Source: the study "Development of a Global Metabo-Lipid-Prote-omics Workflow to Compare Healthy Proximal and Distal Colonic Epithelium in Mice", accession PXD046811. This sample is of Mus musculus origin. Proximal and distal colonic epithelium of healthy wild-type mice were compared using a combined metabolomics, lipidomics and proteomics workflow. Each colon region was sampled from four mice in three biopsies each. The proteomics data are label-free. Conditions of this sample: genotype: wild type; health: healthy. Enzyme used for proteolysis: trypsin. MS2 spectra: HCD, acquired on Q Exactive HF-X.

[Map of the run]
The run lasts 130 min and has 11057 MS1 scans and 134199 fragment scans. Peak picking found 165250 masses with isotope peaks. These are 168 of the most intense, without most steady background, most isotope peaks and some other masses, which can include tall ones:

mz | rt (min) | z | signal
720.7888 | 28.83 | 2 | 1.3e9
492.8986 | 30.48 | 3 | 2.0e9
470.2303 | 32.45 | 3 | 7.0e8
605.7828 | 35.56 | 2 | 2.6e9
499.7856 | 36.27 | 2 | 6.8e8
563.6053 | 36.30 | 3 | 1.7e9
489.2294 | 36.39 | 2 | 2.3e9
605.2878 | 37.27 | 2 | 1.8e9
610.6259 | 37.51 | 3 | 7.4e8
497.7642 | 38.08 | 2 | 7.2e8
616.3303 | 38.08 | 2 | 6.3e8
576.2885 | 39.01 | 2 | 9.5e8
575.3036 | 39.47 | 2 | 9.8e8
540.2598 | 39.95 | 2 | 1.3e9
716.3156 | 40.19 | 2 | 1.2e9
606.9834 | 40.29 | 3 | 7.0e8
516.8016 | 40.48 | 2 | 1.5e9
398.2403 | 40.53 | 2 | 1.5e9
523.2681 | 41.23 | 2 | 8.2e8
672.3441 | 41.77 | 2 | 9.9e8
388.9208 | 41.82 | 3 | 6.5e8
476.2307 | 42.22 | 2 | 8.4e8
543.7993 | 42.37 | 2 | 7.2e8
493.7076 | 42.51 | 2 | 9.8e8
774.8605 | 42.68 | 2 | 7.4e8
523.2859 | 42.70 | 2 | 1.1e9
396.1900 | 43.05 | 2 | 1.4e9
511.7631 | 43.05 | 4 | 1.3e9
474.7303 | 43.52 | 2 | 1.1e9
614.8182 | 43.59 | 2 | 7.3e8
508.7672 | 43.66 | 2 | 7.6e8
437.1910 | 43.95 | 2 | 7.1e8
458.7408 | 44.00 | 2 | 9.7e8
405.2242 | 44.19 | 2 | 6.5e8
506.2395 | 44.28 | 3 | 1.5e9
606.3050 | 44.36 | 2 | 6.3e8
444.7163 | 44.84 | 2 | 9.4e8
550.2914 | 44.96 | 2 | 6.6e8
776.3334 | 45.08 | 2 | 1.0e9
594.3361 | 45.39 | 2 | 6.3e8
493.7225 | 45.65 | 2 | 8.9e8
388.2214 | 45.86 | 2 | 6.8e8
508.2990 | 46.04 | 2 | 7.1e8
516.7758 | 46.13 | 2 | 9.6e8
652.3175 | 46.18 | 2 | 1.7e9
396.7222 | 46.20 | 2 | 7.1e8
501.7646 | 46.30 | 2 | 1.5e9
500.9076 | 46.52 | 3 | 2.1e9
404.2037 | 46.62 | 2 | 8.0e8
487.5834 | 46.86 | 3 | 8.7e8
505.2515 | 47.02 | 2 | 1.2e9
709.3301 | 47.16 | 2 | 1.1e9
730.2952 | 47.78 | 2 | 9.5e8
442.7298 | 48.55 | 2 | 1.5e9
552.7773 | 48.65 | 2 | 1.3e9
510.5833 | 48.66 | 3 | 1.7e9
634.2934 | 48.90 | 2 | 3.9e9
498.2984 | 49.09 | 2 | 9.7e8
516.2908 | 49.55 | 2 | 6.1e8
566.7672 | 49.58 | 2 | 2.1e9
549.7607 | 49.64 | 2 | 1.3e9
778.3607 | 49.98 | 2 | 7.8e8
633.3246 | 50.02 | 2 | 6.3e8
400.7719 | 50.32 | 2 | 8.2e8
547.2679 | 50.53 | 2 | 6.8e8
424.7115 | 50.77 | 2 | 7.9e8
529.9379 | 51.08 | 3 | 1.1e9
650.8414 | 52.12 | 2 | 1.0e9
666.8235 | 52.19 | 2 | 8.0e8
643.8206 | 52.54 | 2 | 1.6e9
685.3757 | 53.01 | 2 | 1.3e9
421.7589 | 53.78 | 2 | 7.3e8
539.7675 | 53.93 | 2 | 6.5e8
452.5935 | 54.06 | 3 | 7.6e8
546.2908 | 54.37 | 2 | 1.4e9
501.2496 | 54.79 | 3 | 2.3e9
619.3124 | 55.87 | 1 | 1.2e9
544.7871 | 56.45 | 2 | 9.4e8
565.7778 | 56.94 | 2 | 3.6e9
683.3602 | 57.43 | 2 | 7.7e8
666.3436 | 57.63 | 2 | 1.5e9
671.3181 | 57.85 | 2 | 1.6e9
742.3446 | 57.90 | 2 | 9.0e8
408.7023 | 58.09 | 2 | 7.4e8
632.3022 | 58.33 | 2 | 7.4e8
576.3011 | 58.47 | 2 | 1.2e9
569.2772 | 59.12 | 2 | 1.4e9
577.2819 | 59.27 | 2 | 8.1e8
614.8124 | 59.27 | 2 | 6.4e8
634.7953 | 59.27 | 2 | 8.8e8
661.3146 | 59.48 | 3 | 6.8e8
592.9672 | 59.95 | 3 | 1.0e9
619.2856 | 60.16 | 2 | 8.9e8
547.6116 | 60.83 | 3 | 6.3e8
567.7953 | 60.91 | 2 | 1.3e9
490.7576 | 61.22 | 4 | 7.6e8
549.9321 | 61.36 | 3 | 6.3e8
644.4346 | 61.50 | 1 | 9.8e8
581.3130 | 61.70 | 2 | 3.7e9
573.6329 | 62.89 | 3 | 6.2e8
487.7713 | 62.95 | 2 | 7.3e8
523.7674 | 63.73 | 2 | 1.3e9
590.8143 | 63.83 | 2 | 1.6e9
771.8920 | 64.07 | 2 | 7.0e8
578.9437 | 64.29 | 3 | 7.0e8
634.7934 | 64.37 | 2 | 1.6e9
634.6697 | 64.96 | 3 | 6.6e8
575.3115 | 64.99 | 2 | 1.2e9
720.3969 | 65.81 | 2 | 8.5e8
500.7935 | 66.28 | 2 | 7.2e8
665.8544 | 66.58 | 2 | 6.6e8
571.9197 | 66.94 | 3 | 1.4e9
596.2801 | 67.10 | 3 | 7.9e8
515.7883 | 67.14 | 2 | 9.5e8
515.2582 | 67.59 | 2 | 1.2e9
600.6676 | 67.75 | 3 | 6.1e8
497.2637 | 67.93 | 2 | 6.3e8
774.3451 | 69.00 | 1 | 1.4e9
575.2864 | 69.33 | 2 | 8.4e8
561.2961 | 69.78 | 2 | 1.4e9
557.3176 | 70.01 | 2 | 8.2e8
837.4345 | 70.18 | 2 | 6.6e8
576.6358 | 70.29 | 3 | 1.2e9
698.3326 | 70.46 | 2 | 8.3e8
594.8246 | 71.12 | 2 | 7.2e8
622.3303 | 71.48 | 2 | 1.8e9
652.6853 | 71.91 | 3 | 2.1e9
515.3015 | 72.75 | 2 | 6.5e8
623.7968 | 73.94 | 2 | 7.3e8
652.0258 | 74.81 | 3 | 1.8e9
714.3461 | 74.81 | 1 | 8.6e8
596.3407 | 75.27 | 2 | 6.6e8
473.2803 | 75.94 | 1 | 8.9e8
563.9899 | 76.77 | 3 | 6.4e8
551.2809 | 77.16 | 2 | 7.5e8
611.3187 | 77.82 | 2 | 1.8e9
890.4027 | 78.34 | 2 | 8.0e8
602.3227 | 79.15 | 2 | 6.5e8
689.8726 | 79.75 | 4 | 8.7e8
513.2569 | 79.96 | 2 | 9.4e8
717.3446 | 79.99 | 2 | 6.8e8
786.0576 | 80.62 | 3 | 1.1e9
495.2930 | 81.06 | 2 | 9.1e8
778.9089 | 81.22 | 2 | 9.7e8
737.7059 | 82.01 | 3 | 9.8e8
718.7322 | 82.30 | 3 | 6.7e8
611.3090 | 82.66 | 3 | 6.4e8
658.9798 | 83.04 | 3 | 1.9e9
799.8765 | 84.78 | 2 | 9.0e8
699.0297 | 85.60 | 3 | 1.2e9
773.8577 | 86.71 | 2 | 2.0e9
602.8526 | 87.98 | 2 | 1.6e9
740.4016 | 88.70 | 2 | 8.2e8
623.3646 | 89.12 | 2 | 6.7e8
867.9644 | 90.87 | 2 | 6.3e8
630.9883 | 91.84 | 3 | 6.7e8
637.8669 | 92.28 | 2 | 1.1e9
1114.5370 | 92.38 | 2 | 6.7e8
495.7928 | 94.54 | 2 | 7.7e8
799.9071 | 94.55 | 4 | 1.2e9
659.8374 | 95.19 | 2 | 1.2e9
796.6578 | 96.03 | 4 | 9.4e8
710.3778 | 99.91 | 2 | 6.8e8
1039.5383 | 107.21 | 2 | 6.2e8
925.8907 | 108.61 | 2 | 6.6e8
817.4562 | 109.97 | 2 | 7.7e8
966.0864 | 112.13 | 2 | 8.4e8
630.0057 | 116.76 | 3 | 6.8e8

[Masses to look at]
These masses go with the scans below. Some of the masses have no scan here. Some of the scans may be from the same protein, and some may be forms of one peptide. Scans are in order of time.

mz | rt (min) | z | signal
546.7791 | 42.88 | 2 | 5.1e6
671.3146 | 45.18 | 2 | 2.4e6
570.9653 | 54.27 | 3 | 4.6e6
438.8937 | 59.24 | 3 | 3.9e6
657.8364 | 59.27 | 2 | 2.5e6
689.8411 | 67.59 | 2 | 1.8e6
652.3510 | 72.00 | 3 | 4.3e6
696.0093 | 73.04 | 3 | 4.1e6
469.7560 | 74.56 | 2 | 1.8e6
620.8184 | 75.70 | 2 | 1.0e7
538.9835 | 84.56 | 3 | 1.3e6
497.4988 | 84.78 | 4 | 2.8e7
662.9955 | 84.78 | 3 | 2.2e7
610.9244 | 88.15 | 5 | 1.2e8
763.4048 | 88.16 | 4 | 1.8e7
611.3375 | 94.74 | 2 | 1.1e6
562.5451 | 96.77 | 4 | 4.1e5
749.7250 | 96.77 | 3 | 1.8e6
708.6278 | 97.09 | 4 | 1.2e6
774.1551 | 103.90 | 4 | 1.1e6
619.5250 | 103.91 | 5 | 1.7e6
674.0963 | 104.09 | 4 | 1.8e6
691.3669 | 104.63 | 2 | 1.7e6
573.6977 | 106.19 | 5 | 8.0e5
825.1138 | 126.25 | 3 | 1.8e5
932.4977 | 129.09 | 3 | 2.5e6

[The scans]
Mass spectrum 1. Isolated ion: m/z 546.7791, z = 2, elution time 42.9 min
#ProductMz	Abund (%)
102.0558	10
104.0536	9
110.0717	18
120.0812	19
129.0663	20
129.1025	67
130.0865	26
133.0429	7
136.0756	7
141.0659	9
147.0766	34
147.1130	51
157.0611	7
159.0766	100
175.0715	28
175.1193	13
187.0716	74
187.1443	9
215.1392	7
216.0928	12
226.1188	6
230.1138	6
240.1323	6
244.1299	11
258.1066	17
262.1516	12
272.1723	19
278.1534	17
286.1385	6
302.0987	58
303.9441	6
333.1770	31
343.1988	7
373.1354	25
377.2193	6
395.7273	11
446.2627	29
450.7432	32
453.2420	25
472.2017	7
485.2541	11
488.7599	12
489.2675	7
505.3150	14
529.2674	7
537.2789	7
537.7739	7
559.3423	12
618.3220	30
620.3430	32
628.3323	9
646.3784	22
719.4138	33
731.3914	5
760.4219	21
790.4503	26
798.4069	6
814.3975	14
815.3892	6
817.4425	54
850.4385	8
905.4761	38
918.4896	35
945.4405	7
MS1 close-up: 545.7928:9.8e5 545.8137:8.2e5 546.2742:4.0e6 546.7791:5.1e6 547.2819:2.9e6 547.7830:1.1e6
Candidates, best first:
1. SSTGNSILGEK: 99%
From: GTPase IMAP family member 4 (Gimap4, Q99JY3)
Labelled peaks: y1 at 147.1130, y3 at 333.1770, y4 at 446.2627, y5 at 559.3423, y6 at 646.3784, y7 at 760.4219, y8 at 817.4425, y9 at 918.4896, b2 at 175.0715, y1-H2O at 129.1025, y1-NH3 at 130.0865, y9-H2O(2+) at 450.7432, b2-H2O at 157.0611, b3-H2O at 258.1066, a2 at 147.0766, precursor-H2O(2+) at 537.7739, immonium E at 102.0558
Likely interfering peptide: DADAVDKVMK [z=2] - b2 at 187.0716, y2 at 278.1534, b3 at 302.0987, b4 at 373.1354, y3 at 377.2193, b5 at 472.2017, y4 at 505.3150, y5 at 620.3430, y6 at 719.4138, y7 at 790.4503, b8 at 814.3975, y8 at 905.4761, b9 at 945.4405

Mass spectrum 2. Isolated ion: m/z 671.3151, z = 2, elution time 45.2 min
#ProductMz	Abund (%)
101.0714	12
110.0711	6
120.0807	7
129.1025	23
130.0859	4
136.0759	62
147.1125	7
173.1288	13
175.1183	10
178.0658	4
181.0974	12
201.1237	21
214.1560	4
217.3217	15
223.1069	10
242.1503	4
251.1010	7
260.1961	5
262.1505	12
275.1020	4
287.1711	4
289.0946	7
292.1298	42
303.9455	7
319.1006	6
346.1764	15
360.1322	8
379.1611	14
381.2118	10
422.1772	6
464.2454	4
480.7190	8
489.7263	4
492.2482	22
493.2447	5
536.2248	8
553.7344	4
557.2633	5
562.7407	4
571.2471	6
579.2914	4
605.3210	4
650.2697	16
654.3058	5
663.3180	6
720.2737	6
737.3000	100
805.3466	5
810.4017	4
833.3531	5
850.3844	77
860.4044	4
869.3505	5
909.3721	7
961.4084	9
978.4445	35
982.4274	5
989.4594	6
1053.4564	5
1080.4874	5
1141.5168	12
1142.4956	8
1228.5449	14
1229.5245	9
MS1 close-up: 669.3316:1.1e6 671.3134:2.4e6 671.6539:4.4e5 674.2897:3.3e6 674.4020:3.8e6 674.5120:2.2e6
Candidates, best first:
1. ISYQISNNC(+57.02)SR: 99%
From: Protein Abitram (Abitram, Q80ZQ9)
Labelled peaks: y1 at 175.1183, y2 at 262.1505, y3 at 422.1772, y4 at 536.2248, y5 at 650.2697, y6 at 737.3000, y7 at 850.3844, y8 at 978.4445, y8(2+) at 489.7263, y9 at 1141.5168, y9(2+) at 571.2471, y10 at 1228.5449, b2 at 201.1237, b4 at 492.2482, b5 at 605.3210, b9 at 1080.4874, y6-NH3 at 720.2737, y7-NH3 at 833.3531, y8-NH3 at 961.4084, y8-H2O(2+) at 480.7190, y9-NH3(2+) at 562.7407, b3-H2O at 346.1764, a2 at 173.1288, internal QI-CO at 214.1560, internal SY-CO at 223.1069, internal QI at 242.1503, internal SY at 251.1010, internal YQ at 292.1298, internal SYQ at 379.1611, immonium Q at 101.0714, immonium Y at 136.0759

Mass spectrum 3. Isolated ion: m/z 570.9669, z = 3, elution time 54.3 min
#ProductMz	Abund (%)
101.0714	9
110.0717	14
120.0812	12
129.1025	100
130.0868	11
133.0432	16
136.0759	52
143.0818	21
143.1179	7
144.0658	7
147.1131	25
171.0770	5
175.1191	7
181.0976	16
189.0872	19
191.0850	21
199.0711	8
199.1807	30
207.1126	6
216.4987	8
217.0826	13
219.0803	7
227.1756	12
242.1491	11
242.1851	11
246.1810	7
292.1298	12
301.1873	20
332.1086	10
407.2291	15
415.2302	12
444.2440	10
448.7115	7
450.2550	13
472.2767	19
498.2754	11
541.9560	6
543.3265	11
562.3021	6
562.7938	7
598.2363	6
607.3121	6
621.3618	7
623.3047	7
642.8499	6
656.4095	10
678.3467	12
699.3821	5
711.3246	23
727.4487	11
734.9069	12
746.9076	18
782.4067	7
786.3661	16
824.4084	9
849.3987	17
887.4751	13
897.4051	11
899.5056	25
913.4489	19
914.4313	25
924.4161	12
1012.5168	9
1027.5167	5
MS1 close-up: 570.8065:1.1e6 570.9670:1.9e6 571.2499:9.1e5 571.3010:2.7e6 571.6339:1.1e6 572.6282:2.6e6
Candidates, best first:
1. SMGGHGALIC(+57.02)ALKNPGK: 99%
From: S-formylglutathione hydrolase (Esd, Q9R0P3)
Labelled peaks: y1 at 147.1131, y3 at 301.1873, y4 at 415.2302, y5 at 543.3265, y6 at 656.4095, y7 at 727.4487, y8 at 887.4751, y8(2+) at 444.2440, y12(2+) at 621.3618, y15(2+) at 746.9076, y15(3+) at 498.2754, y16(3+) at 541.9560, b2 at 219.0803, b7 at 598.2363, b8 at 711.3246, b9 at 824.4084, y1-H2O at 129.1025, y1-NH3 at 130.0868, a2 at 191.0850, internal GAL at 242.1491, immonium H at 110.0717, immonium C(cam) at 133.0432

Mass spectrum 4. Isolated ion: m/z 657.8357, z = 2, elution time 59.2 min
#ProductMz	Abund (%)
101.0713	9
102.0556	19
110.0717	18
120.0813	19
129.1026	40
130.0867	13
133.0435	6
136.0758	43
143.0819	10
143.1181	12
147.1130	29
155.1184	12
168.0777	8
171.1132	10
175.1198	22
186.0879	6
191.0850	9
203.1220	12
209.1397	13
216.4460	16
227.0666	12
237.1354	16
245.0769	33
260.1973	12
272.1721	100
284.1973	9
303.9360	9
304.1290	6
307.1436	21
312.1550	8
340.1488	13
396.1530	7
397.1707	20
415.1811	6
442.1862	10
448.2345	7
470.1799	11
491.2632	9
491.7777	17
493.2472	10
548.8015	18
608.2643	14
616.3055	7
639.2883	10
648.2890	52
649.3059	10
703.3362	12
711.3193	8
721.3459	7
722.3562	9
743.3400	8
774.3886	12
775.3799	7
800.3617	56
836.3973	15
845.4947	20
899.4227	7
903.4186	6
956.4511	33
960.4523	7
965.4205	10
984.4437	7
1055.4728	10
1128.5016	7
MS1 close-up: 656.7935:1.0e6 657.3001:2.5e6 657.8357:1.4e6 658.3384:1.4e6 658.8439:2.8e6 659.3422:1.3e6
Relative to scan 3, this peptide measures about 396.22 Da lighter. Recurring here: scan 3's b8 and y1. Shifted by that mass, divided by the ion's charge: that scan's y8 to 491.2632 (y4 here), y15(2+) to 548.8015 (y11(2+) here).
Candidates, best first:
1. SMGGHGALIC(+57.02)ALK: 99%
From: S-formylglutathione hydrolase (Esd, Q9R0P3)
Labelled peaks: y1 at 147.1130, y2 at 260.1973, y4 at 491.2632, y8 at 845.4947, y9(2+) at 491.7777, y11(2+) at 548.8015, b5 at 470.1799, b8 at 711.3193, b10 at 984.4437, b11 at 1055.4728, y1-H2O at 129.1026, y1-NH3 at 130.0867, a2 at 191.0850, a5 at 442.1862, immonium H at 110.0717, immonium C(cam) at 133.0435

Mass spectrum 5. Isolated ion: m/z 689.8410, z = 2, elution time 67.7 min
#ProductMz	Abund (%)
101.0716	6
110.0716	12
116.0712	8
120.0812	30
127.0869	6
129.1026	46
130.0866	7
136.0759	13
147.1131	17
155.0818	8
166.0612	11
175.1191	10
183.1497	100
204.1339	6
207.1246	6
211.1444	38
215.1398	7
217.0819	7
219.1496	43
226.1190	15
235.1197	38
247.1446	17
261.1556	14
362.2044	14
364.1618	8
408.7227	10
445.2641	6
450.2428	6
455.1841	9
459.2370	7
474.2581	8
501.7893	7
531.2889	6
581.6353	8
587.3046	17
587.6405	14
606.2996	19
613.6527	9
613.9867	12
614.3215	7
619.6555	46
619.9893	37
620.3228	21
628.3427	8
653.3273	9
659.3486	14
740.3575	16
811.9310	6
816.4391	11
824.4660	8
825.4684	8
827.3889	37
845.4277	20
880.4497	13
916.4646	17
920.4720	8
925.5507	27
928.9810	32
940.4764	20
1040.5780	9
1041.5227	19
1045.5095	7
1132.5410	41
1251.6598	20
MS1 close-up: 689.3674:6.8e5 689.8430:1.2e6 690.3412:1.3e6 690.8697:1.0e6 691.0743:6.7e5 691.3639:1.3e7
Candidates, best first:
1. FVSEAWQQVER: 99%
From: MAPK regulated corepressor interacting protein 2 (Mcrip2, Q9CQB2)
Labelled peaks: y1 at 175.1191, y4 at 531.2889, y5 at 659.3486, y6 at 845.4277, y7 at 916.4646, y8 at 1045.5095, y9 at 1132.5410, b2 at 247.1446, a2 at 219.1496, immonium Q at 101.0716, immonium F at 120.0812

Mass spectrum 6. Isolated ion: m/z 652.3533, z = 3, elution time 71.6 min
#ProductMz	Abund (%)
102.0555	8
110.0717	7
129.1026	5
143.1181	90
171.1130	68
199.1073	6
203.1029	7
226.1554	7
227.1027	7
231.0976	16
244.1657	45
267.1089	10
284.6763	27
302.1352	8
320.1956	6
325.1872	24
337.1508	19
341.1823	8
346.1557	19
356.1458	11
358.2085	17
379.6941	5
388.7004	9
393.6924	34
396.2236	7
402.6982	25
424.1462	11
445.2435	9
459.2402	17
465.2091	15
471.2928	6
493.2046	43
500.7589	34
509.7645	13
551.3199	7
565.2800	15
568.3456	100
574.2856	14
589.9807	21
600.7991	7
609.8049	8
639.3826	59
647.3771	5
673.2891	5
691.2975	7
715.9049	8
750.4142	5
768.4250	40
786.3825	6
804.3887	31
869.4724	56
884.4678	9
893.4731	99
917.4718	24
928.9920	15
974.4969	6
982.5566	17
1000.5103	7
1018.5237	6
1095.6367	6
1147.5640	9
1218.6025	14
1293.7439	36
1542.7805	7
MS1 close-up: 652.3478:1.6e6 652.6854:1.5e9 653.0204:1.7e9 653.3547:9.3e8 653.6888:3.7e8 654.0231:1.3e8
Candidates, best first: none found

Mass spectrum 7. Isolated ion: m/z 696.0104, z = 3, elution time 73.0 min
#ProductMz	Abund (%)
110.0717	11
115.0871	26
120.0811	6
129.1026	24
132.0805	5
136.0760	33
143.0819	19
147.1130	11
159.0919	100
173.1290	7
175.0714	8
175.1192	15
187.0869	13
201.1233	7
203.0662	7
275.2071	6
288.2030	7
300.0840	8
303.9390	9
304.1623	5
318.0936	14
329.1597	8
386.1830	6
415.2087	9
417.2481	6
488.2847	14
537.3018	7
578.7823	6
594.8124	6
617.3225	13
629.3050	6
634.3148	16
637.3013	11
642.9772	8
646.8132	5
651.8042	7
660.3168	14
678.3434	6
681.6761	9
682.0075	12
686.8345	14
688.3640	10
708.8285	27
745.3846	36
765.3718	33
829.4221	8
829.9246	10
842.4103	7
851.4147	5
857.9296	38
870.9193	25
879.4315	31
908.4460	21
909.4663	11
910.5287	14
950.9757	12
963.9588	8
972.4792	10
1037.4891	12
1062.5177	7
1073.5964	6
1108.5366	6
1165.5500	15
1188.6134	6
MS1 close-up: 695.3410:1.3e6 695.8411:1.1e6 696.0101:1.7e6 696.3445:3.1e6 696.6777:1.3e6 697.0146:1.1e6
Candidates, best first:
1. AAWGK(+43.01)IGGHGAEYGAEALER: 90%
From: Hemoglobin subunit alpha (Hba, P01942) (or a close relative)
Labelled peaks: y1 at 175.1192, y2 at 304.1623, y3 at 417.2481, y4 at 488.2847, y5 at 617.3225, y6 at 688.3640, y7 at 745.3846, y8 at 908.4460, y9 at 1037.4891, y10 at 1108.5366, y11 at 1165.5500, y12(2+) at 651.8042, y14(2+) at 708.8285, y15(2+) at 765.3718, y17(2+) at 879.4315, y18(2+) at 972.4792, b2 at 143.0819, b3 at 329.1597, b4 at 386.1830, y16-NH3(2+) at 842.4103, y17-NH3(2+) at 870.9193, y18-NH3(2+) at 963.9588, a2 at 115.0871, internal WGK(+43.01) at 415.2087, immonium H at 110.0717, immonium Y at 136.0760, immonium W at 159.0919

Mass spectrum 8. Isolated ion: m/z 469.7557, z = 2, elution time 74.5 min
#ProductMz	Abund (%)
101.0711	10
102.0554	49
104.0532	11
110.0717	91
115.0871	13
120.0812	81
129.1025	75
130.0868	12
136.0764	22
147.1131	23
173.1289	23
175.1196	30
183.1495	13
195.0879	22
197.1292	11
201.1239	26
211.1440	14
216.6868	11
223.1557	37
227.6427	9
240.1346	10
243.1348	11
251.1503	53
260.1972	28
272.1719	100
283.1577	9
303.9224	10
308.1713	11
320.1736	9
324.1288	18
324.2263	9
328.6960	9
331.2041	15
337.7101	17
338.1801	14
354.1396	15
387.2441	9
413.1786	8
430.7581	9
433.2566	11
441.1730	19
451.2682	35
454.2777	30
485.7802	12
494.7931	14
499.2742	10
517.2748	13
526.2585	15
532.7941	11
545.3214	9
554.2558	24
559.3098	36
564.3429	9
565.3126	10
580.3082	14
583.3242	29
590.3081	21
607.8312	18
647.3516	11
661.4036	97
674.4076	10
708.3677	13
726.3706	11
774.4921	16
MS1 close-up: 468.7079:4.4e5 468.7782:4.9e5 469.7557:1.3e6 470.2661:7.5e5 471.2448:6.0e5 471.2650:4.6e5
Candidates, best first:
1. EHLSLSPR: 90%
From: TL antigen (Q95551)
Labelled peaks: y1 at 175.1196, y2 at 272.1719, y5 at 559.3098, b5 at 580.3082, y4-H2O at 454.2777, y4-H2O(2+) at 227.6427, a1 at 102.0554, internal HLS-H2O at 320.1736, internal HLS at 338.1801, internal HLSL at 451.2682, immonium H at 110.0717

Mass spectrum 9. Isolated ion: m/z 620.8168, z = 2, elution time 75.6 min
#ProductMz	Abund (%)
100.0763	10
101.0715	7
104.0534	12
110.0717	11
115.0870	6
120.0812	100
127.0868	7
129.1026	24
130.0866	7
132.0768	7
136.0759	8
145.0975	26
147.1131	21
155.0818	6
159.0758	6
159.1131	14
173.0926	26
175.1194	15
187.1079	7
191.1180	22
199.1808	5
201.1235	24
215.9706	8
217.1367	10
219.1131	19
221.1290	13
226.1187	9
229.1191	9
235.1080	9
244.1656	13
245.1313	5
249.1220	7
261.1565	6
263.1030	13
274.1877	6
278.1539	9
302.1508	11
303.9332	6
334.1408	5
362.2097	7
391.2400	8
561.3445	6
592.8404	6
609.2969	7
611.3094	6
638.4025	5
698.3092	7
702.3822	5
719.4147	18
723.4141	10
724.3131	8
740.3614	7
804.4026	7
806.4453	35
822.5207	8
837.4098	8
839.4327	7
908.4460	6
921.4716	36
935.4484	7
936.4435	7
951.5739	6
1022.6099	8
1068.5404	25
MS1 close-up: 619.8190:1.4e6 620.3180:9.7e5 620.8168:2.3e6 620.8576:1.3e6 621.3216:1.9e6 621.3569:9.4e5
Candidates, best first:
1. ATFDSGTGLLMK: 99%
From: Lysosomal alpha-mannosidase (Man2b1, O09159)
Labelled peaks: y1 at 147.1131, y2 at 278.1539, y3 at 391.2400, y5 at 561.3445, y7 at 719.4147, y8 at 806.4453, y9 at 921.4716, y10 at 1068.5404, b2 at 173.0926, y1-H2O at 129.1026, y1-NH3 at 130.0866, y7-NH3 at 702.3822, b2-H2O at 155.0818, b3-H2O at 302.1508, a2 at 145.0975, internal GT at 159.0758, internal LM-CO at 217.1367, internal TF-CO at 221.1290, internal FD-CO at 235.1080, internal LM at 245.1313, internal TF at 249.1220, internal FD at 263.1030, immonium M at 104.0534, immonium F at 120.0812

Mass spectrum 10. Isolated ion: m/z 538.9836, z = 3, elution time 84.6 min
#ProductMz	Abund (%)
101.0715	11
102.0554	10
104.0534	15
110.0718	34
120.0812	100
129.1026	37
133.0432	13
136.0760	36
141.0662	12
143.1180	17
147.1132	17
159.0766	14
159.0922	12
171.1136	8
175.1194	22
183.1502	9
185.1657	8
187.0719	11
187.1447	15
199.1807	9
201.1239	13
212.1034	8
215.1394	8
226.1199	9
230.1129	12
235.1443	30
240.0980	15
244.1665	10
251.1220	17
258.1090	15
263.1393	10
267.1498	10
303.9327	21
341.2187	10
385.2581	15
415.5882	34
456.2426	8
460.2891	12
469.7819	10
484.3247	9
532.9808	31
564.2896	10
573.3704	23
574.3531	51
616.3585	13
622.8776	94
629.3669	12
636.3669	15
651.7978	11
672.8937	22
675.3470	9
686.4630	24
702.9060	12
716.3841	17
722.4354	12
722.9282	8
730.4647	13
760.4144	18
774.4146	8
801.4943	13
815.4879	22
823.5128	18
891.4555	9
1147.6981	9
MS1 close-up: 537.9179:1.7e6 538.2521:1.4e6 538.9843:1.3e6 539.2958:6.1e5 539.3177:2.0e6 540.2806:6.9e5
Candidates, best first:
1. QELPPQVHLLTLAR: 99%
From: Lysosomal alpha-mannosidase (Man2b1, O09159)
Labelled peaks: y1 at 175.1194, y4 at 460.2891, y5 at 573.3704, y6 at 686.4630, y7 at 823.5128, y10 at 1147.6981, y10(2+) at 574.3531, y11(2+) at 622.8776, y11(3+) at 415.5882, b2 at 258.1090, b2-H2O at 240.0980, b6-H2O at 675.3470, b7-H2O at 774.4146, b8-H2O(2+) at 456.2426, a1 at 101.0715, a2 at 230.1129, precursor-H2O(3+) at 532.9808, immonium E at 102.0554, immonium H at 110.0718

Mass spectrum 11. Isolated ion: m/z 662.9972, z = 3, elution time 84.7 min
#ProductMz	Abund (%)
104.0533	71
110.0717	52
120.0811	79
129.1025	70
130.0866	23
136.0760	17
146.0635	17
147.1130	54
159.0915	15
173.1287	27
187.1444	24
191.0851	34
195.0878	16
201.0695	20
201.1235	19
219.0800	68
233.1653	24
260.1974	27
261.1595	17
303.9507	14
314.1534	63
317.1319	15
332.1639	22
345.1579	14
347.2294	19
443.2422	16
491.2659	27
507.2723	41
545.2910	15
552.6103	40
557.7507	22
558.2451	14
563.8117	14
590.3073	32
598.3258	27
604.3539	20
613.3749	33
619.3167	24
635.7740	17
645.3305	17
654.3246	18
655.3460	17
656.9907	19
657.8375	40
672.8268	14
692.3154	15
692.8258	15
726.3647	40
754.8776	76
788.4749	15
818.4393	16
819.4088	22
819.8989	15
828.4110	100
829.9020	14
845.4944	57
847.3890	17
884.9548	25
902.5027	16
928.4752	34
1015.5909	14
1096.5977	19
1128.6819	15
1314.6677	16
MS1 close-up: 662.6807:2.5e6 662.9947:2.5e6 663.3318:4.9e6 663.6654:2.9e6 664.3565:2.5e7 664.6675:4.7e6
Compared with scan 4, this peptide measures about 672.31 Da heavier. The peaks in common include scan 4's y1, y2, y4 and y8. Shifted by that mass, divided by the ion's charge: that scan's y11(2+) to 884.9548 (y17(2+) here).
Candidates, best first:
1. MSIFGHSMGGHGALIC(+57.02)ALK: 99%
From: S-formylglutathione hydrolase (Esd, Q9R0P3)
Labelled peaks: y1 at 147.1130, y2 at 260.1974, y4 at 491.2659, y5 at 604.3539, y7 at 788.4749, y8 at 845.4944, y11 at 1096.5977, y13 at 1314.6677, y13(2+) at 657.8375, y14(2+) at 726.3647, y15(2+) at 754.8776, y16(2+) at 828.4110, y16(3+) at 552.6103, y17(2+) at 884.9548, y17(3+) at 590.3073, y18(2+) at 928.4752, y18(3+) at 619.3167, b2 at 219.0800, b3 at 332.1639, b13(2+) at 635.7740, b14(2+) at 692.3154, y1-H2O at 129.1025, y1-NH3 at 130.0866, y16-H2O(2+) at 819.4088, y16-NH3(2+) at 819.8989, b2-H2O at 201.0695, b3-H2O at 314.1534, a2 at 191.0851, precursor-H2O(3+) at 656.9907, internal SI-CO at 173.1287, internal GH at 195.0878, internal SI at 201.1235, internal IF-CO at 233.1653, internal IF at 261.1595, internal IC(+57.02)A at 345.1579, immonium M at 104.0533, immonium H at 110.0717, immonium F at 120.0811

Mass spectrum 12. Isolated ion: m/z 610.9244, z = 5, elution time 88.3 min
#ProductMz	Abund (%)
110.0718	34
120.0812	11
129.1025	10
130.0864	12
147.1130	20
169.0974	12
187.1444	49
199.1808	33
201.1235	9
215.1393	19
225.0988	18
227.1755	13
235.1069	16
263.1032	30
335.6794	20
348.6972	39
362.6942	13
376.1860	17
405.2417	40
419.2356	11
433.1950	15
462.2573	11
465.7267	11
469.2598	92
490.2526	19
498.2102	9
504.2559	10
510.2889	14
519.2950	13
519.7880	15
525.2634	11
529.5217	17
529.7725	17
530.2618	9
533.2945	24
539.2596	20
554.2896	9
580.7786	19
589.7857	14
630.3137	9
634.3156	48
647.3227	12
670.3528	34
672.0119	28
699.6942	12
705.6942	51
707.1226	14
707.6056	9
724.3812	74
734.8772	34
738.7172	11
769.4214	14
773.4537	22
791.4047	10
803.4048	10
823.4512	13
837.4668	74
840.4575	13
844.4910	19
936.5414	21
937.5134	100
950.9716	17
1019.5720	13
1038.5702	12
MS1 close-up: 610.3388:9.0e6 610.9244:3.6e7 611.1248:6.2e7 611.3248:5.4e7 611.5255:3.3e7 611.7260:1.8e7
Candidates, best first:
1. LLSHC(+57.02)LLVTLASHHPADFTPAVHASLDK: 99%
From: Hemoglobin subunit alpha (Hba, P01942) (or a close relative)
Labelled peaks: y1 at 147.1130, y4 at 462.2573, y5 at 533.2945, y6 at 670.3528, y6(2+) at 335.6794, y7 at 769.4214, y8 at 840.4575, y9 at 937.5134, y9(2+) at 469.2598, y10(2+) at 519.7880, y14(2+) at 734.8772, y14(3+) at 490.2526, y15(2+) at 803.4048, y18(2+) at 950.9716, y18(3+) at 634.3156, y19(3+) at 672.0119, y20(3+) at 705.6942, y21(3+) at 738.7172, b2 at 227.1755, b6 at 724.3812, b6(2+) at 362.6942, b7 at 837.4668, b7(2+) at 419.2356, b8 at 936.5414, b9(2+) at 519.2950, y1-H2O at 129.1025, y1-NH3 at 130.0864, b9-H2O at 1019.5720, b9-H2O(2+) at 510.2889, a2 at 199.1808, internal PA at 169.0974, internal TL-CO at 187.1444, internal LS at 201.1235, internal TL at 215.1393, internal SH at 225.0988, internal DF-CO at 235.1069, internal DF at 263.1032, internal ASHH at 433.1950, internal LSHC(+57.02) at 498.2102, immonium H at 110.0718, immonium F at 120.0812

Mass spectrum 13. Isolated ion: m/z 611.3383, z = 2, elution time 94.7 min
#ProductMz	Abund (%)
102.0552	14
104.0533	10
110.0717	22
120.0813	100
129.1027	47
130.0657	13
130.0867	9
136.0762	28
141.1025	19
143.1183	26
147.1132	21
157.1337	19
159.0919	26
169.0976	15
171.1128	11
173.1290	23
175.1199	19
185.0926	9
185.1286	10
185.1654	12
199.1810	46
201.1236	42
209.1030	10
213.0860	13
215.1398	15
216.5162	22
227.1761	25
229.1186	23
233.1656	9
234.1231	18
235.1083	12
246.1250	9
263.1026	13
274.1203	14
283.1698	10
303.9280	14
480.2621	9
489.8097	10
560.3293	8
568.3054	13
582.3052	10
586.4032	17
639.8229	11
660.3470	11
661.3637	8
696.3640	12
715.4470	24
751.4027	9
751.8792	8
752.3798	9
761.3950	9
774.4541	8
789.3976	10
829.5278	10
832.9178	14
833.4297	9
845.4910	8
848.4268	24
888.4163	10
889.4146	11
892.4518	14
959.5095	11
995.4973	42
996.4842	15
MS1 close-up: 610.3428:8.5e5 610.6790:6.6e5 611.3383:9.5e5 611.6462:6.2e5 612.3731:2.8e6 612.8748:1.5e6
Candidates, best first:
1. LLFSTVEWAR: 99%
From: Nuclear receptor subfamily 2 group F member 6 (Nr2f6, P43136)
Labelled peaks: y1 at 175.1199, y5 at 660.3470, y6 at 761.3950, y7 at 848.4268, y8 at 995.4973, b2 at 227.1761, a2 at 199.1810, immonium E at 102.0552, immonium F at 120.0813, immonium W at 159.0919

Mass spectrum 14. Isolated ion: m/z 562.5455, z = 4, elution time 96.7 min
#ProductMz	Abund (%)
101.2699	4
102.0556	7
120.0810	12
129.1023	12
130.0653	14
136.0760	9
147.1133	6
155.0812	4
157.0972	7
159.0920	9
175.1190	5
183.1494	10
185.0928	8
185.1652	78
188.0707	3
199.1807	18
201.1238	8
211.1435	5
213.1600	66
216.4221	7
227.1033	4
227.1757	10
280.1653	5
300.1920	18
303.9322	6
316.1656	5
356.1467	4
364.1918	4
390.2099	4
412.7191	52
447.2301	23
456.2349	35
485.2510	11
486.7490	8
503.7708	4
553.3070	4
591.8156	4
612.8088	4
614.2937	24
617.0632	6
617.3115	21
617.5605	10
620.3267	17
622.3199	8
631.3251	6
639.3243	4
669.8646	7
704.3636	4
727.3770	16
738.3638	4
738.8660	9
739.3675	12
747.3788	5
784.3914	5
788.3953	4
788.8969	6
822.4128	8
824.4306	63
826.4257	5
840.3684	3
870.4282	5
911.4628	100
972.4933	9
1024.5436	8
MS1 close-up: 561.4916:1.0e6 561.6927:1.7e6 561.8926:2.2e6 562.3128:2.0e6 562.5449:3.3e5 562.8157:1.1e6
Candidates, best first:
1. HLELEWTVGPIPVRDDWGK: 90%
From: Lysosomal alpha-mannosidase (Man2b1, O09159)
Labelled peaks: y1 at 147.1133, y3 at 390.2099, y8 at 972.4933, y8(2+) at 486.7490, y10(2+) at 591.8156, y11(2+) at 620.3267, y12(2+) at 669.8646, b5 at 622.3199, y1-H2O at 129.1023, immonium E at 102.0556, immonium W at 159.0920
Likely interfering peptide: VLSPLEYFR [z=2] - y1 at 175.1190, b2 at 213.1600, b3 at 300.1920, y3 at 485.2510, y4 at 614.2937, y5 at 727.3770, y6 at 824.4306, y7 at 911.4628, y8 at 1024.5436

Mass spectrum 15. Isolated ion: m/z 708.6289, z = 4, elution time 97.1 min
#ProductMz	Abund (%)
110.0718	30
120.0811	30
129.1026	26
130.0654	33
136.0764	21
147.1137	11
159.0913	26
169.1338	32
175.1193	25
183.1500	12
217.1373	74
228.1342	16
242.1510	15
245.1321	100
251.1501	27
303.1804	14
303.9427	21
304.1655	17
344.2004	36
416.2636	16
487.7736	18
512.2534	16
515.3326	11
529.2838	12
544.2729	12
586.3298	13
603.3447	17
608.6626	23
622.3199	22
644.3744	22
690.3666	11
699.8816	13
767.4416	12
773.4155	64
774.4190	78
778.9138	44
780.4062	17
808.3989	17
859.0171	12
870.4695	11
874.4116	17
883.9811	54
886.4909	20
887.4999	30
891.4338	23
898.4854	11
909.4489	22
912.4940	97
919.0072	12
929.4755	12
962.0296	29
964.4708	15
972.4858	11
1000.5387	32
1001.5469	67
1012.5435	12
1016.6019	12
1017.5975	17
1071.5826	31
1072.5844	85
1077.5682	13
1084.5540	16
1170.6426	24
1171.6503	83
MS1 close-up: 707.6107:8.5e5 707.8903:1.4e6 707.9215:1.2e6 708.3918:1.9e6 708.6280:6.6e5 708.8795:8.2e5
Against scan 14, the neutral mass is about 584.33 Da heavier. Shared peaks include that scan's b5. Moved by the same mass, divided by the ion's charge: scan 14's y8(2+) to 778.9138 (y13(2+) here), y10(2+) to 883.9811 (y15(2+) here), y11(2+) to 912.4940 (y16(2+) here), y12(2+) to 962.0296 (y17(2+) here).
Candidates, best first:
1. HLELEWTVGPIPVRDDWGKEVISR: 90%
From: Lysosomal alpha-mannosidase (Man2b1, O09159)
Labelled peaks: y1 at 175.1193, y5 at 603.3447, y8(2+) at 487.7736, y13(2+) at 778.9138, y15(2+) at 883.9811, y16(2+) at 912.4940, y16(3+) at 608.6626, y17(2+) at 962.0296, y18(2+) at 1012.5435, y20(3+) at 780.4062, b2 at 251.1501, b5 at 622.3199, b6 at 808.3989, b7 at 909.4489, b16(2+) at 929.4755, b7-H2O at 891.4338, immonium H at 110.0718, immonium W at 159.0913

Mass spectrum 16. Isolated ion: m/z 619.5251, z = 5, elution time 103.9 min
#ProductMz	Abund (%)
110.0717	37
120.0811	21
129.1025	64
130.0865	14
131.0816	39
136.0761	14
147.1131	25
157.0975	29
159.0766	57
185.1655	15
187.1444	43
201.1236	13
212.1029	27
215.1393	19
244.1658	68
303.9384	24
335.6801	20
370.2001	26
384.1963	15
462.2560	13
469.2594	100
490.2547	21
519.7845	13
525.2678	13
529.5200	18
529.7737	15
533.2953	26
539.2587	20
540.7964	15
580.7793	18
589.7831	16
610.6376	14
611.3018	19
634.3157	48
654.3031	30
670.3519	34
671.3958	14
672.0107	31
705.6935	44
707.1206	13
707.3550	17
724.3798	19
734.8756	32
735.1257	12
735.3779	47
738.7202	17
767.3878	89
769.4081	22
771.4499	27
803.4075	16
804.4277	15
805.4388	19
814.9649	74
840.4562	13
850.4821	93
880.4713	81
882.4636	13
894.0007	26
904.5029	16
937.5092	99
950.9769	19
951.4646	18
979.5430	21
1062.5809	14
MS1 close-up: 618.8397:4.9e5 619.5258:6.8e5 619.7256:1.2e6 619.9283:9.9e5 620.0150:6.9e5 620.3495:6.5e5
Against scan 12, the neutral mass is about 43.00 Da heavier. The peaks in common include that scan's y14(2+), y14(3+), y15(2+), y18(2+), y18(3+), y19(3+), y20(3+) and y21(3+). Shifted by that mass, divided by the ion's charge: that scan's b6 to 767.3878, b6(2+) to 384.1963, b7 to 880.4713, b8 to 979.5430, b9(2+) to 540.7964.
Candidates, best first:
1. (+43.01)-LLSHC(+57.02)LLVTLASHHPADFTPAVHASLDK: 85%
2. something unlisted: 15%
From: Hemoglobin subunit alpha (Hba, P01942) (or a close relative)
Labelled peaks: y1 at 147.1131, y4 at 462.2560, y5 at 533.2953, y6 at 670.3519, y6(2+) at 335.6801, y8 at 840.4562, y9 at 937.5092, y9(2+) at 469.2594, y10(2+) at 519.7845, y14(2+) at 734.8756, y14(3+) at 490.2547, y15(2+) at 803.4075, y17(3+) at 610.6376, y18(2+) at 950.9769, y18(3+) at 634.3157, y19(3+) at 672.0107, y20(3+) at 705.6935, y21(3+) at 738.7202, b1 at 157.0975, b5 at 654.3031, b6 at 767.3878, b6(2+) at 384.1963, b7 at 880.4713, b8 at 979.5430, b9(2+) at 540.7964, y1-NH3 at 130.0865, b9-H2O at 1062.5809, b14-H2O(2+) at 804.4277, a1 at 129.1025, internal AS-CO at 131.0816, internal AS at 159.0766, internal TL-CO at 187.1444, internal LS at 201.1236, internal TL at 215.1393, immonium H at 110.0717, immonium F at 120.0811, y14(2+) iso1 at 735.3779

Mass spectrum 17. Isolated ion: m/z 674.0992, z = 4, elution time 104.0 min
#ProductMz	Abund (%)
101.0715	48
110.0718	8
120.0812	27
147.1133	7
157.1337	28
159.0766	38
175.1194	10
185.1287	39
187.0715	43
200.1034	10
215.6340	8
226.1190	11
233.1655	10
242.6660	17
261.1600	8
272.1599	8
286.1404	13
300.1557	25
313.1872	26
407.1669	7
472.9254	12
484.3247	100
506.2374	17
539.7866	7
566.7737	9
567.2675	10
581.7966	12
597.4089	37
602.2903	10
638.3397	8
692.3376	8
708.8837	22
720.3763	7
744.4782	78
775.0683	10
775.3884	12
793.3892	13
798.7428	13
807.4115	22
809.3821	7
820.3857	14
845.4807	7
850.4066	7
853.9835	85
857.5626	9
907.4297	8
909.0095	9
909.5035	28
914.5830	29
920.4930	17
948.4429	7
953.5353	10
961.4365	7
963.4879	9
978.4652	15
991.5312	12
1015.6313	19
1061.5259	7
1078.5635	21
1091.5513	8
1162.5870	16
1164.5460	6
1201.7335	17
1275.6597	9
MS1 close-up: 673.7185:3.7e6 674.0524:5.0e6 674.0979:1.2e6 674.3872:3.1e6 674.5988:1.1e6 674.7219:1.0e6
Candidates, best first:
1. DALANAAGHLDDLPGALSALSDLHAHK: 90%
From: a variant or close relative of Hemoglobin subunit alpha (Hba, P01942)
Labelled peaks: y1 at 147.1133, y6 at 720.3763, y7 at 807.4115, y8 at 920.4930, y9 at 991.5312, y10 at 1078.5635, y10(2+) at 539.7866, y14(2+) at 708.8837, y14(3+) at 472.9254, y23(3+) at 775.0683, y24(3+) at 798.7428, b2 at 187.0715, b3 at 300.1557, a2 at 159.0766, a3 at 272.1599, internal AAG at 200.1034, internal PGA at 226.1190, immonium H at 110.0718

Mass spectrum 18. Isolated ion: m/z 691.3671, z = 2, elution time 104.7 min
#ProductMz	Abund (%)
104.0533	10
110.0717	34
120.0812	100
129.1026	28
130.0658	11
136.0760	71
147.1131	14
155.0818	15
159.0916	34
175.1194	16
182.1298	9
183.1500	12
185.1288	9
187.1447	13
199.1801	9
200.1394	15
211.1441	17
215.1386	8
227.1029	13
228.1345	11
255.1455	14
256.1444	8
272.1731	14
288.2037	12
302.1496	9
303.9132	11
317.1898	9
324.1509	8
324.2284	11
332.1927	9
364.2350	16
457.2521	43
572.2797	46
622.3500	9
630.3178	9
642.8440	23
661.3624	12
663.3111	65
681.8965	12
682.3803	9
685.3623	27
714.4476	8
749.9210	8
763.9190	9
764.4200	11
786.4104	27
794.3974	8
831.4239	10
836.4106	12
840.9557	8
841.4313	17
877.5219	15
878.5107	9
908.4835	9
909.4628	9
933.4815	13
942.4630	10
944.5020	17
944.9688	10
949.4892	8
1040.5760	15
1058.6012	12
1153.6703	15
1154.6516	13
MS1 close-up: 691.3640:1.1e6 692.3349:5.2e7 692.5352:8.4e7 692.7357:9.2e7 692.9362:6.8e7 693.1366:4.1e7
Candidates, best first:
1. PPELGNLDLTGQK: 60%
2. something unlisted: 40%
From: Ras suppressor protein 1 (Rsu1, Q01730), if the peptide is right
Labelled peaks: y1 at 147.1131, y3 at 332.1927, y6 at 661.3624, y10 at 1058.6012, y12(2+) at 642.8440, b3 at 324.1509, b8 at 836.4106, b9 at 949.4892, y1-H2O at 129.1026, y10-H2O at 1040.5760

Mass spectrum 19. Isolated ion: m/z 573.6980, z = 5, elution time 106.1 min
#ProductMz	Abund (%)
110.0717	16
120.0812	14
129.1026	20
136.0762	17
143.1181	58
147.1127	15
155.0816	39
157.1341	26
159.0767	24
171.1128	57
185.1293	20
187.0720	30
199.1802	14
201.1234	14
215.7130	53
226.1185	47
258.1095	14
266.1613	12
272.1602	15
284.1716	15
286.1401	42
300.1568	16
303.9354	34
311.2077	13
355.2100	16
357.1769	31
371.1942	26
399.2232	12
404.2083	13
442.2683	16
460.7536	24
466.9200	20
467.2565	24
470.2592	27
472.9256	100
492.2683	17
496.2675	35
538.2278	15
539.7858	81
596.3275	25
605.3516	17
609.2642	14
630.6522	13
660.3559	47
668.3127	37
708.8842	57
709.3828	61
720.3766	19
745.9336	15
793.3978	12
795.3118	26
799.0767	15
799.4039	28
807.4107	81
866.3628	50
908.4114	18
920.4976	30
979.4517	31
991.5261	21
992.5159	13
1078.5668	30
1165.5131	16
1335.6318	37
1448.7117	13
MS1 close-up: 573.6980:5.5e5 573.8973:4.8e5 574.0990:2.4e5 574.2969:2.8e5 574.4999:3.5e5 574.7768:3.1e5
Compared with scan 17, this peptide measures about 171.09 Da heavier. Shared peaks include that scan's y6, y7, y8, y9, y10, y10(2+), y14(2+) and y14(3+).
Candidates, best first:
1. VADALAN(+0.98)AAGHLDDLPGALSALSDLHAHK: 85%
2. something unlisted: 15%
From: a variant or close relative of Hemoglobin subunit alpha (Hba, P01942)
Labelled peaks: y1 at 147.1127, y2 at 284.1716, y3 at 355.2100, y4 at 492.2683, y5 at 605.3516, y6 at 720.3766, y7 at 807.4107, y7(2+) at 404.2083, y8 at 920.4976, y8(2+) at 460.7536, y9 at 991.5261, y9(2+) at 496.2675, y10 at 1078.5668, y10(2+) at 539.7858, y11(2+) at 596.3275, y13(2+) at 660.3559, y14(2+) at 708.8842, y14(3+) at 472.9256, y24(3+) at 799.0767, b2 at 171.1128, b3 at 286.1401, b4 at 357.1769, b5 at 470.2592, b14 at 1335.6318, b14(2+) at 668.3127, b15 at 1448.7117, y1-H2O at 129.1026, y2-H2O at 266.1613, a2 at 143.1181, a5 at 442.2683, internal PG at 155.0816, internal AL-CO at 157.1341, internal SA at 159.0767, internal AL at 185.1293, internal AD at 187.0720, internal LS at 201.1234, internal PGA at 226.1185, internal ADA at 258.1095, internal ALS at 272.1602, internal DAL at 300.1568, internal ADAL at 371.1942, immonium H at 110.0717, y14(2+) iso1 at 709.3828, y24(3+) iso1 at 799.4039

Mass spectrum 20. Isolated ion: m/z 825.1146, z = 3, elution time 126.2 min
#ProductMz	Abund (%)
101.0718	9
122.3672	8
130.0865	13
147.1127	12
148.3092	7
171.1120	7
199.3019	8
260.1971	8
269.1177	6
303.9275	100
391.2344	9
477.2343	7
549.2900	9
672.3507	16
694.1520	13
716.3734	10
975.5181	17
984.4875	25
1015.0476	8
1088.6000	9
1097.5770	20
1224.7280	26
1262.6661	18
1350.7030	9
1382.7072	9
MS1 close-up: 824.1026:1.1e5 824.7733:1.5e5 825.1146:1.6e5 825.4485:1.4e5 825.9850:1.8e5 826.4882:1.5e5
Candidates, best first:
1. RIEC(+57.02)LPASGLLSSLDQDLLMLK selected as M+1: 90%
From: Oxysterol-binding protein-related protein 11 (Osbpl11, Q8CI95)
Labelled peaks: y1 at 147.1127, y2 at 260.1971, y3 at 391.2344, y8 at 975.5181, y9 at 1088.6000, y11 at 1262.6661, b5 at 672.3507, b9 at 984.4875, b10 at 1097.5770, b10(2+) at 549.2900, y1-NH3 at 130.0865, internal GL at 171.1120, immonium Q at 101.0718

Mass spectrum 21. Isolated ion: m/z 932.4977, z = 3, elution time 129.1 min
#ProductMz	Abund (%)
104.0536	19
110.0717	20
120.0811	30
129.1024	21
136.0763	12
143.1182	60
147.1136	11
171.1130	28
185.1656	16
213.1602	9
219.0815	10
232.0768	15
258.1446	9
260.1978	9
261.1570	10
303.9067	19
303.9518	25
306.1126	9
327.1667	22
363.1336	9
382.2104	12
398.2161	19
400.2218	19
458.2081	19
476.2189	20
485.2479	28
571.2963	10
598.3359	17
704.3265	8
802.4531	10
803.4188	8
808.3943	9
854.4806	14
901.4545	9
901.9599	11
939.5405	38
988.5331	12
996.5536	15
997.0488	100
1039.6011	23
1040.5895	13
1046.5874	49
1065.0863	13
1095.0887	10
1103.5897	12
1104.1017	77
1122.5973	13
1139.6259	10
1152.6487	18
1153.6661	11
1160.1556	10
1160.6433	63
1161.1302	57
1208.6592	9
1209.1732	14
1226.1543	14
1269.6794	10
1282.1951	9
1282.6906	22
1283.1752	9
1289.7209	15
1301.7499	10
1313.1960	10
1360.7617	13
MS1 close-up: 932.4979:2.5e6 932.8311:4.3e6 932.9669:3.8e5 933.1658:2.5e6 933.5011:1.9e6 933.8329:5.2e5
Candidates, best first:
1. GISSMLDVN(+0.98)GLFSLAHITQLVLSHNK: 99%
From: Ras suppressor protein 1 (Rsu1, Q01730)
Labelled peaks: y1 at 147.1136, y2 at 261.1570, y3 at 398.2161, y4 at 485.2479, y5 at 598.3359, y9 at 1039.6011, y11 at 1289.7209, y12 at 1360.7617, y15(2+) at 854.4806, y17(2+) at 939.5405, y18(2+) at 997.0488, y19(2+) at 1046.5874, y20(2+) at 1104.1017, y21(2+) at 1160.6433, y22(2+) at 1226.1543, y23(2+) at 1269.6794, y24(2+) at 1313.1960, b2 at 171.1130, b3 at 258.1446, b5 at 476.2189, b7 at 704.3265, y1-H2O at 129.1024, y18-NH3(2+) at 988.5331, y20-H2O(2+) at 1095.0887, b4-H2O at 327.1667, b5-H2O at 458.2081, b6-H2O at 571.2963, a2 at 143.1182, internal LV-CO at 185.1656, internal LV at 213.1602, internal SM at 219.0815, internal SSM at 306.1126, immonium M at 104.0536, immonium H at 110.0717, immonium F at 120.0811

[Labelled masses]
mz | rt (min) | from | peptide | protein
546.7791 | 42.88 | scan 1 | SSTGNSILGEK | Gimap4
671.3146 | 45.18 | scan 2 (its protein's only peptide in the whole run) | ISYQISNNC(+57.02)SR | Abitram (rests on one peptide)
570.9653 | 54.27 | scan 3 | SMGGHGALIC(+57.02)ALKNPGK | Esd
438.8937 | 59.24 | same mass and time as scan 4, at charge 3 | SMGGHGALIC(+57.02)ALK | Esd
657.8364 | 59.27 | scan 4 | SMGGHGALIC(+57.02)ALK | Esd
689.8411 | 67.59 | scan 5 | FVSEAWQQVER | Mcrip2
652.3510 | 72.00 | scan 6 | not assigned | -
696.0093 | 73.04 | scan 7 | AAWGK(+43.01)IGGHGAEYGAEALER | Hba (or a close relative)
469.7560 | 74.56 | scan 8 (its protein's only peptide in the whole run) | EHLSLSPR | TL antigen (Q95551) (rests on one peptide)
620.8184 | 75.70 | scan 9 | ATFDSGTGLLMK | Man2b1
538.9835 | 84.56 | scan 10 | QELPPQVHLLTLAR | Man2b1
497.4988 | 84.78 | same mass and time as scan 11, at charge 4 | MSIFGHSMGGHGALIC(+57.02)ALK | Esd
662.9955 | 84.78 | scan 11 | MSIFGHSMGGHGALIC(+57.02)ALK | Esd
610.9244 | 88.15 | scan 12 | LLSHC(+57.02)LLVTLASHHPADFTPAVHASLDK | Hba (or a close relative)
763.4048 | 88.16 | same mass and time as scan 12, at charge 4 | LLSHC(+57.02)LLVTLASHHPADFTPAVHASLDK | Hba (or a close relative)
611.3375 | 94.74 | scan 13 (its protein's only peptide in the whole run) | LLFSTVEWAR | Nr2f6 (rests on one peptide)
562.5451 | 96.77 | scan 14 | HLELEWTVGPIPVRDDWGK | Man2b1
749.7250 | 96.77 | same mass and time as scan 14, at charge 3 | HLELEWTVGPIPVRDDWGK | Man2b1
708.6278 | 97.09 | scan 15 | HLELEWTVGPIPVRDDWGKEVISR | Man2b1
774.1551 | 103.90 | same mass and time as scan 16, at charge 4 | (+43.01)-LLSHC(+57.02)LLVTLASHHPADFTPAVHASLDK | Hba (or a close relative)
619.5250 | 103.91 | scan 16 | (+43.01)-LLSHC(+57.02)LLVTLASHHPADFTPAVHASLDK | Hba (or a close relative)
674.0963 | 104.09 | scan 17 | DALANAAGHLDDLPGALSALSDLHAHK | a variant or close relative of Hba
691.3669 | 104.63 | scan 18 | PPELGNLDLTGQK (uncertain) | Rsu1, if the peptide is right
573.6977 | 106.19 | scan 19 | VADALAN(+0.98)AAGHLDDLPGALSALSDLHAHK | a variant or close relative of Hba
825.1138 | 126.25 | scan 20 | RIEC(+57.02)LPASGLLSSLDQDLLMLK selected as M+1 | Osbpl11
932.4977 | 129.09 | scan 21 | GISSMLDVN(+0.98)GLFSLAHITQLVLSHNK | Rsu1

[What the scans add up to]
- Scans 3, 4 and 11: 3 peptides of S-formylglutathione hydrolase (Esd, Q9R0P3). These scans cover residues 143-165 of its 282 residues.
- Scans 7, 12, 16, 17 and 19: 4 peptides of Hemoglobin subunit alpha (Hba, P01942) or of its close relatives.
- Scans 9, 10, 14 and 15: 4 peptides of Lysosomal alpha-mannosidase (Man2b1, O09159). These scans cover residues 615-626, 710-733 and 895-908 of its 1013 residues.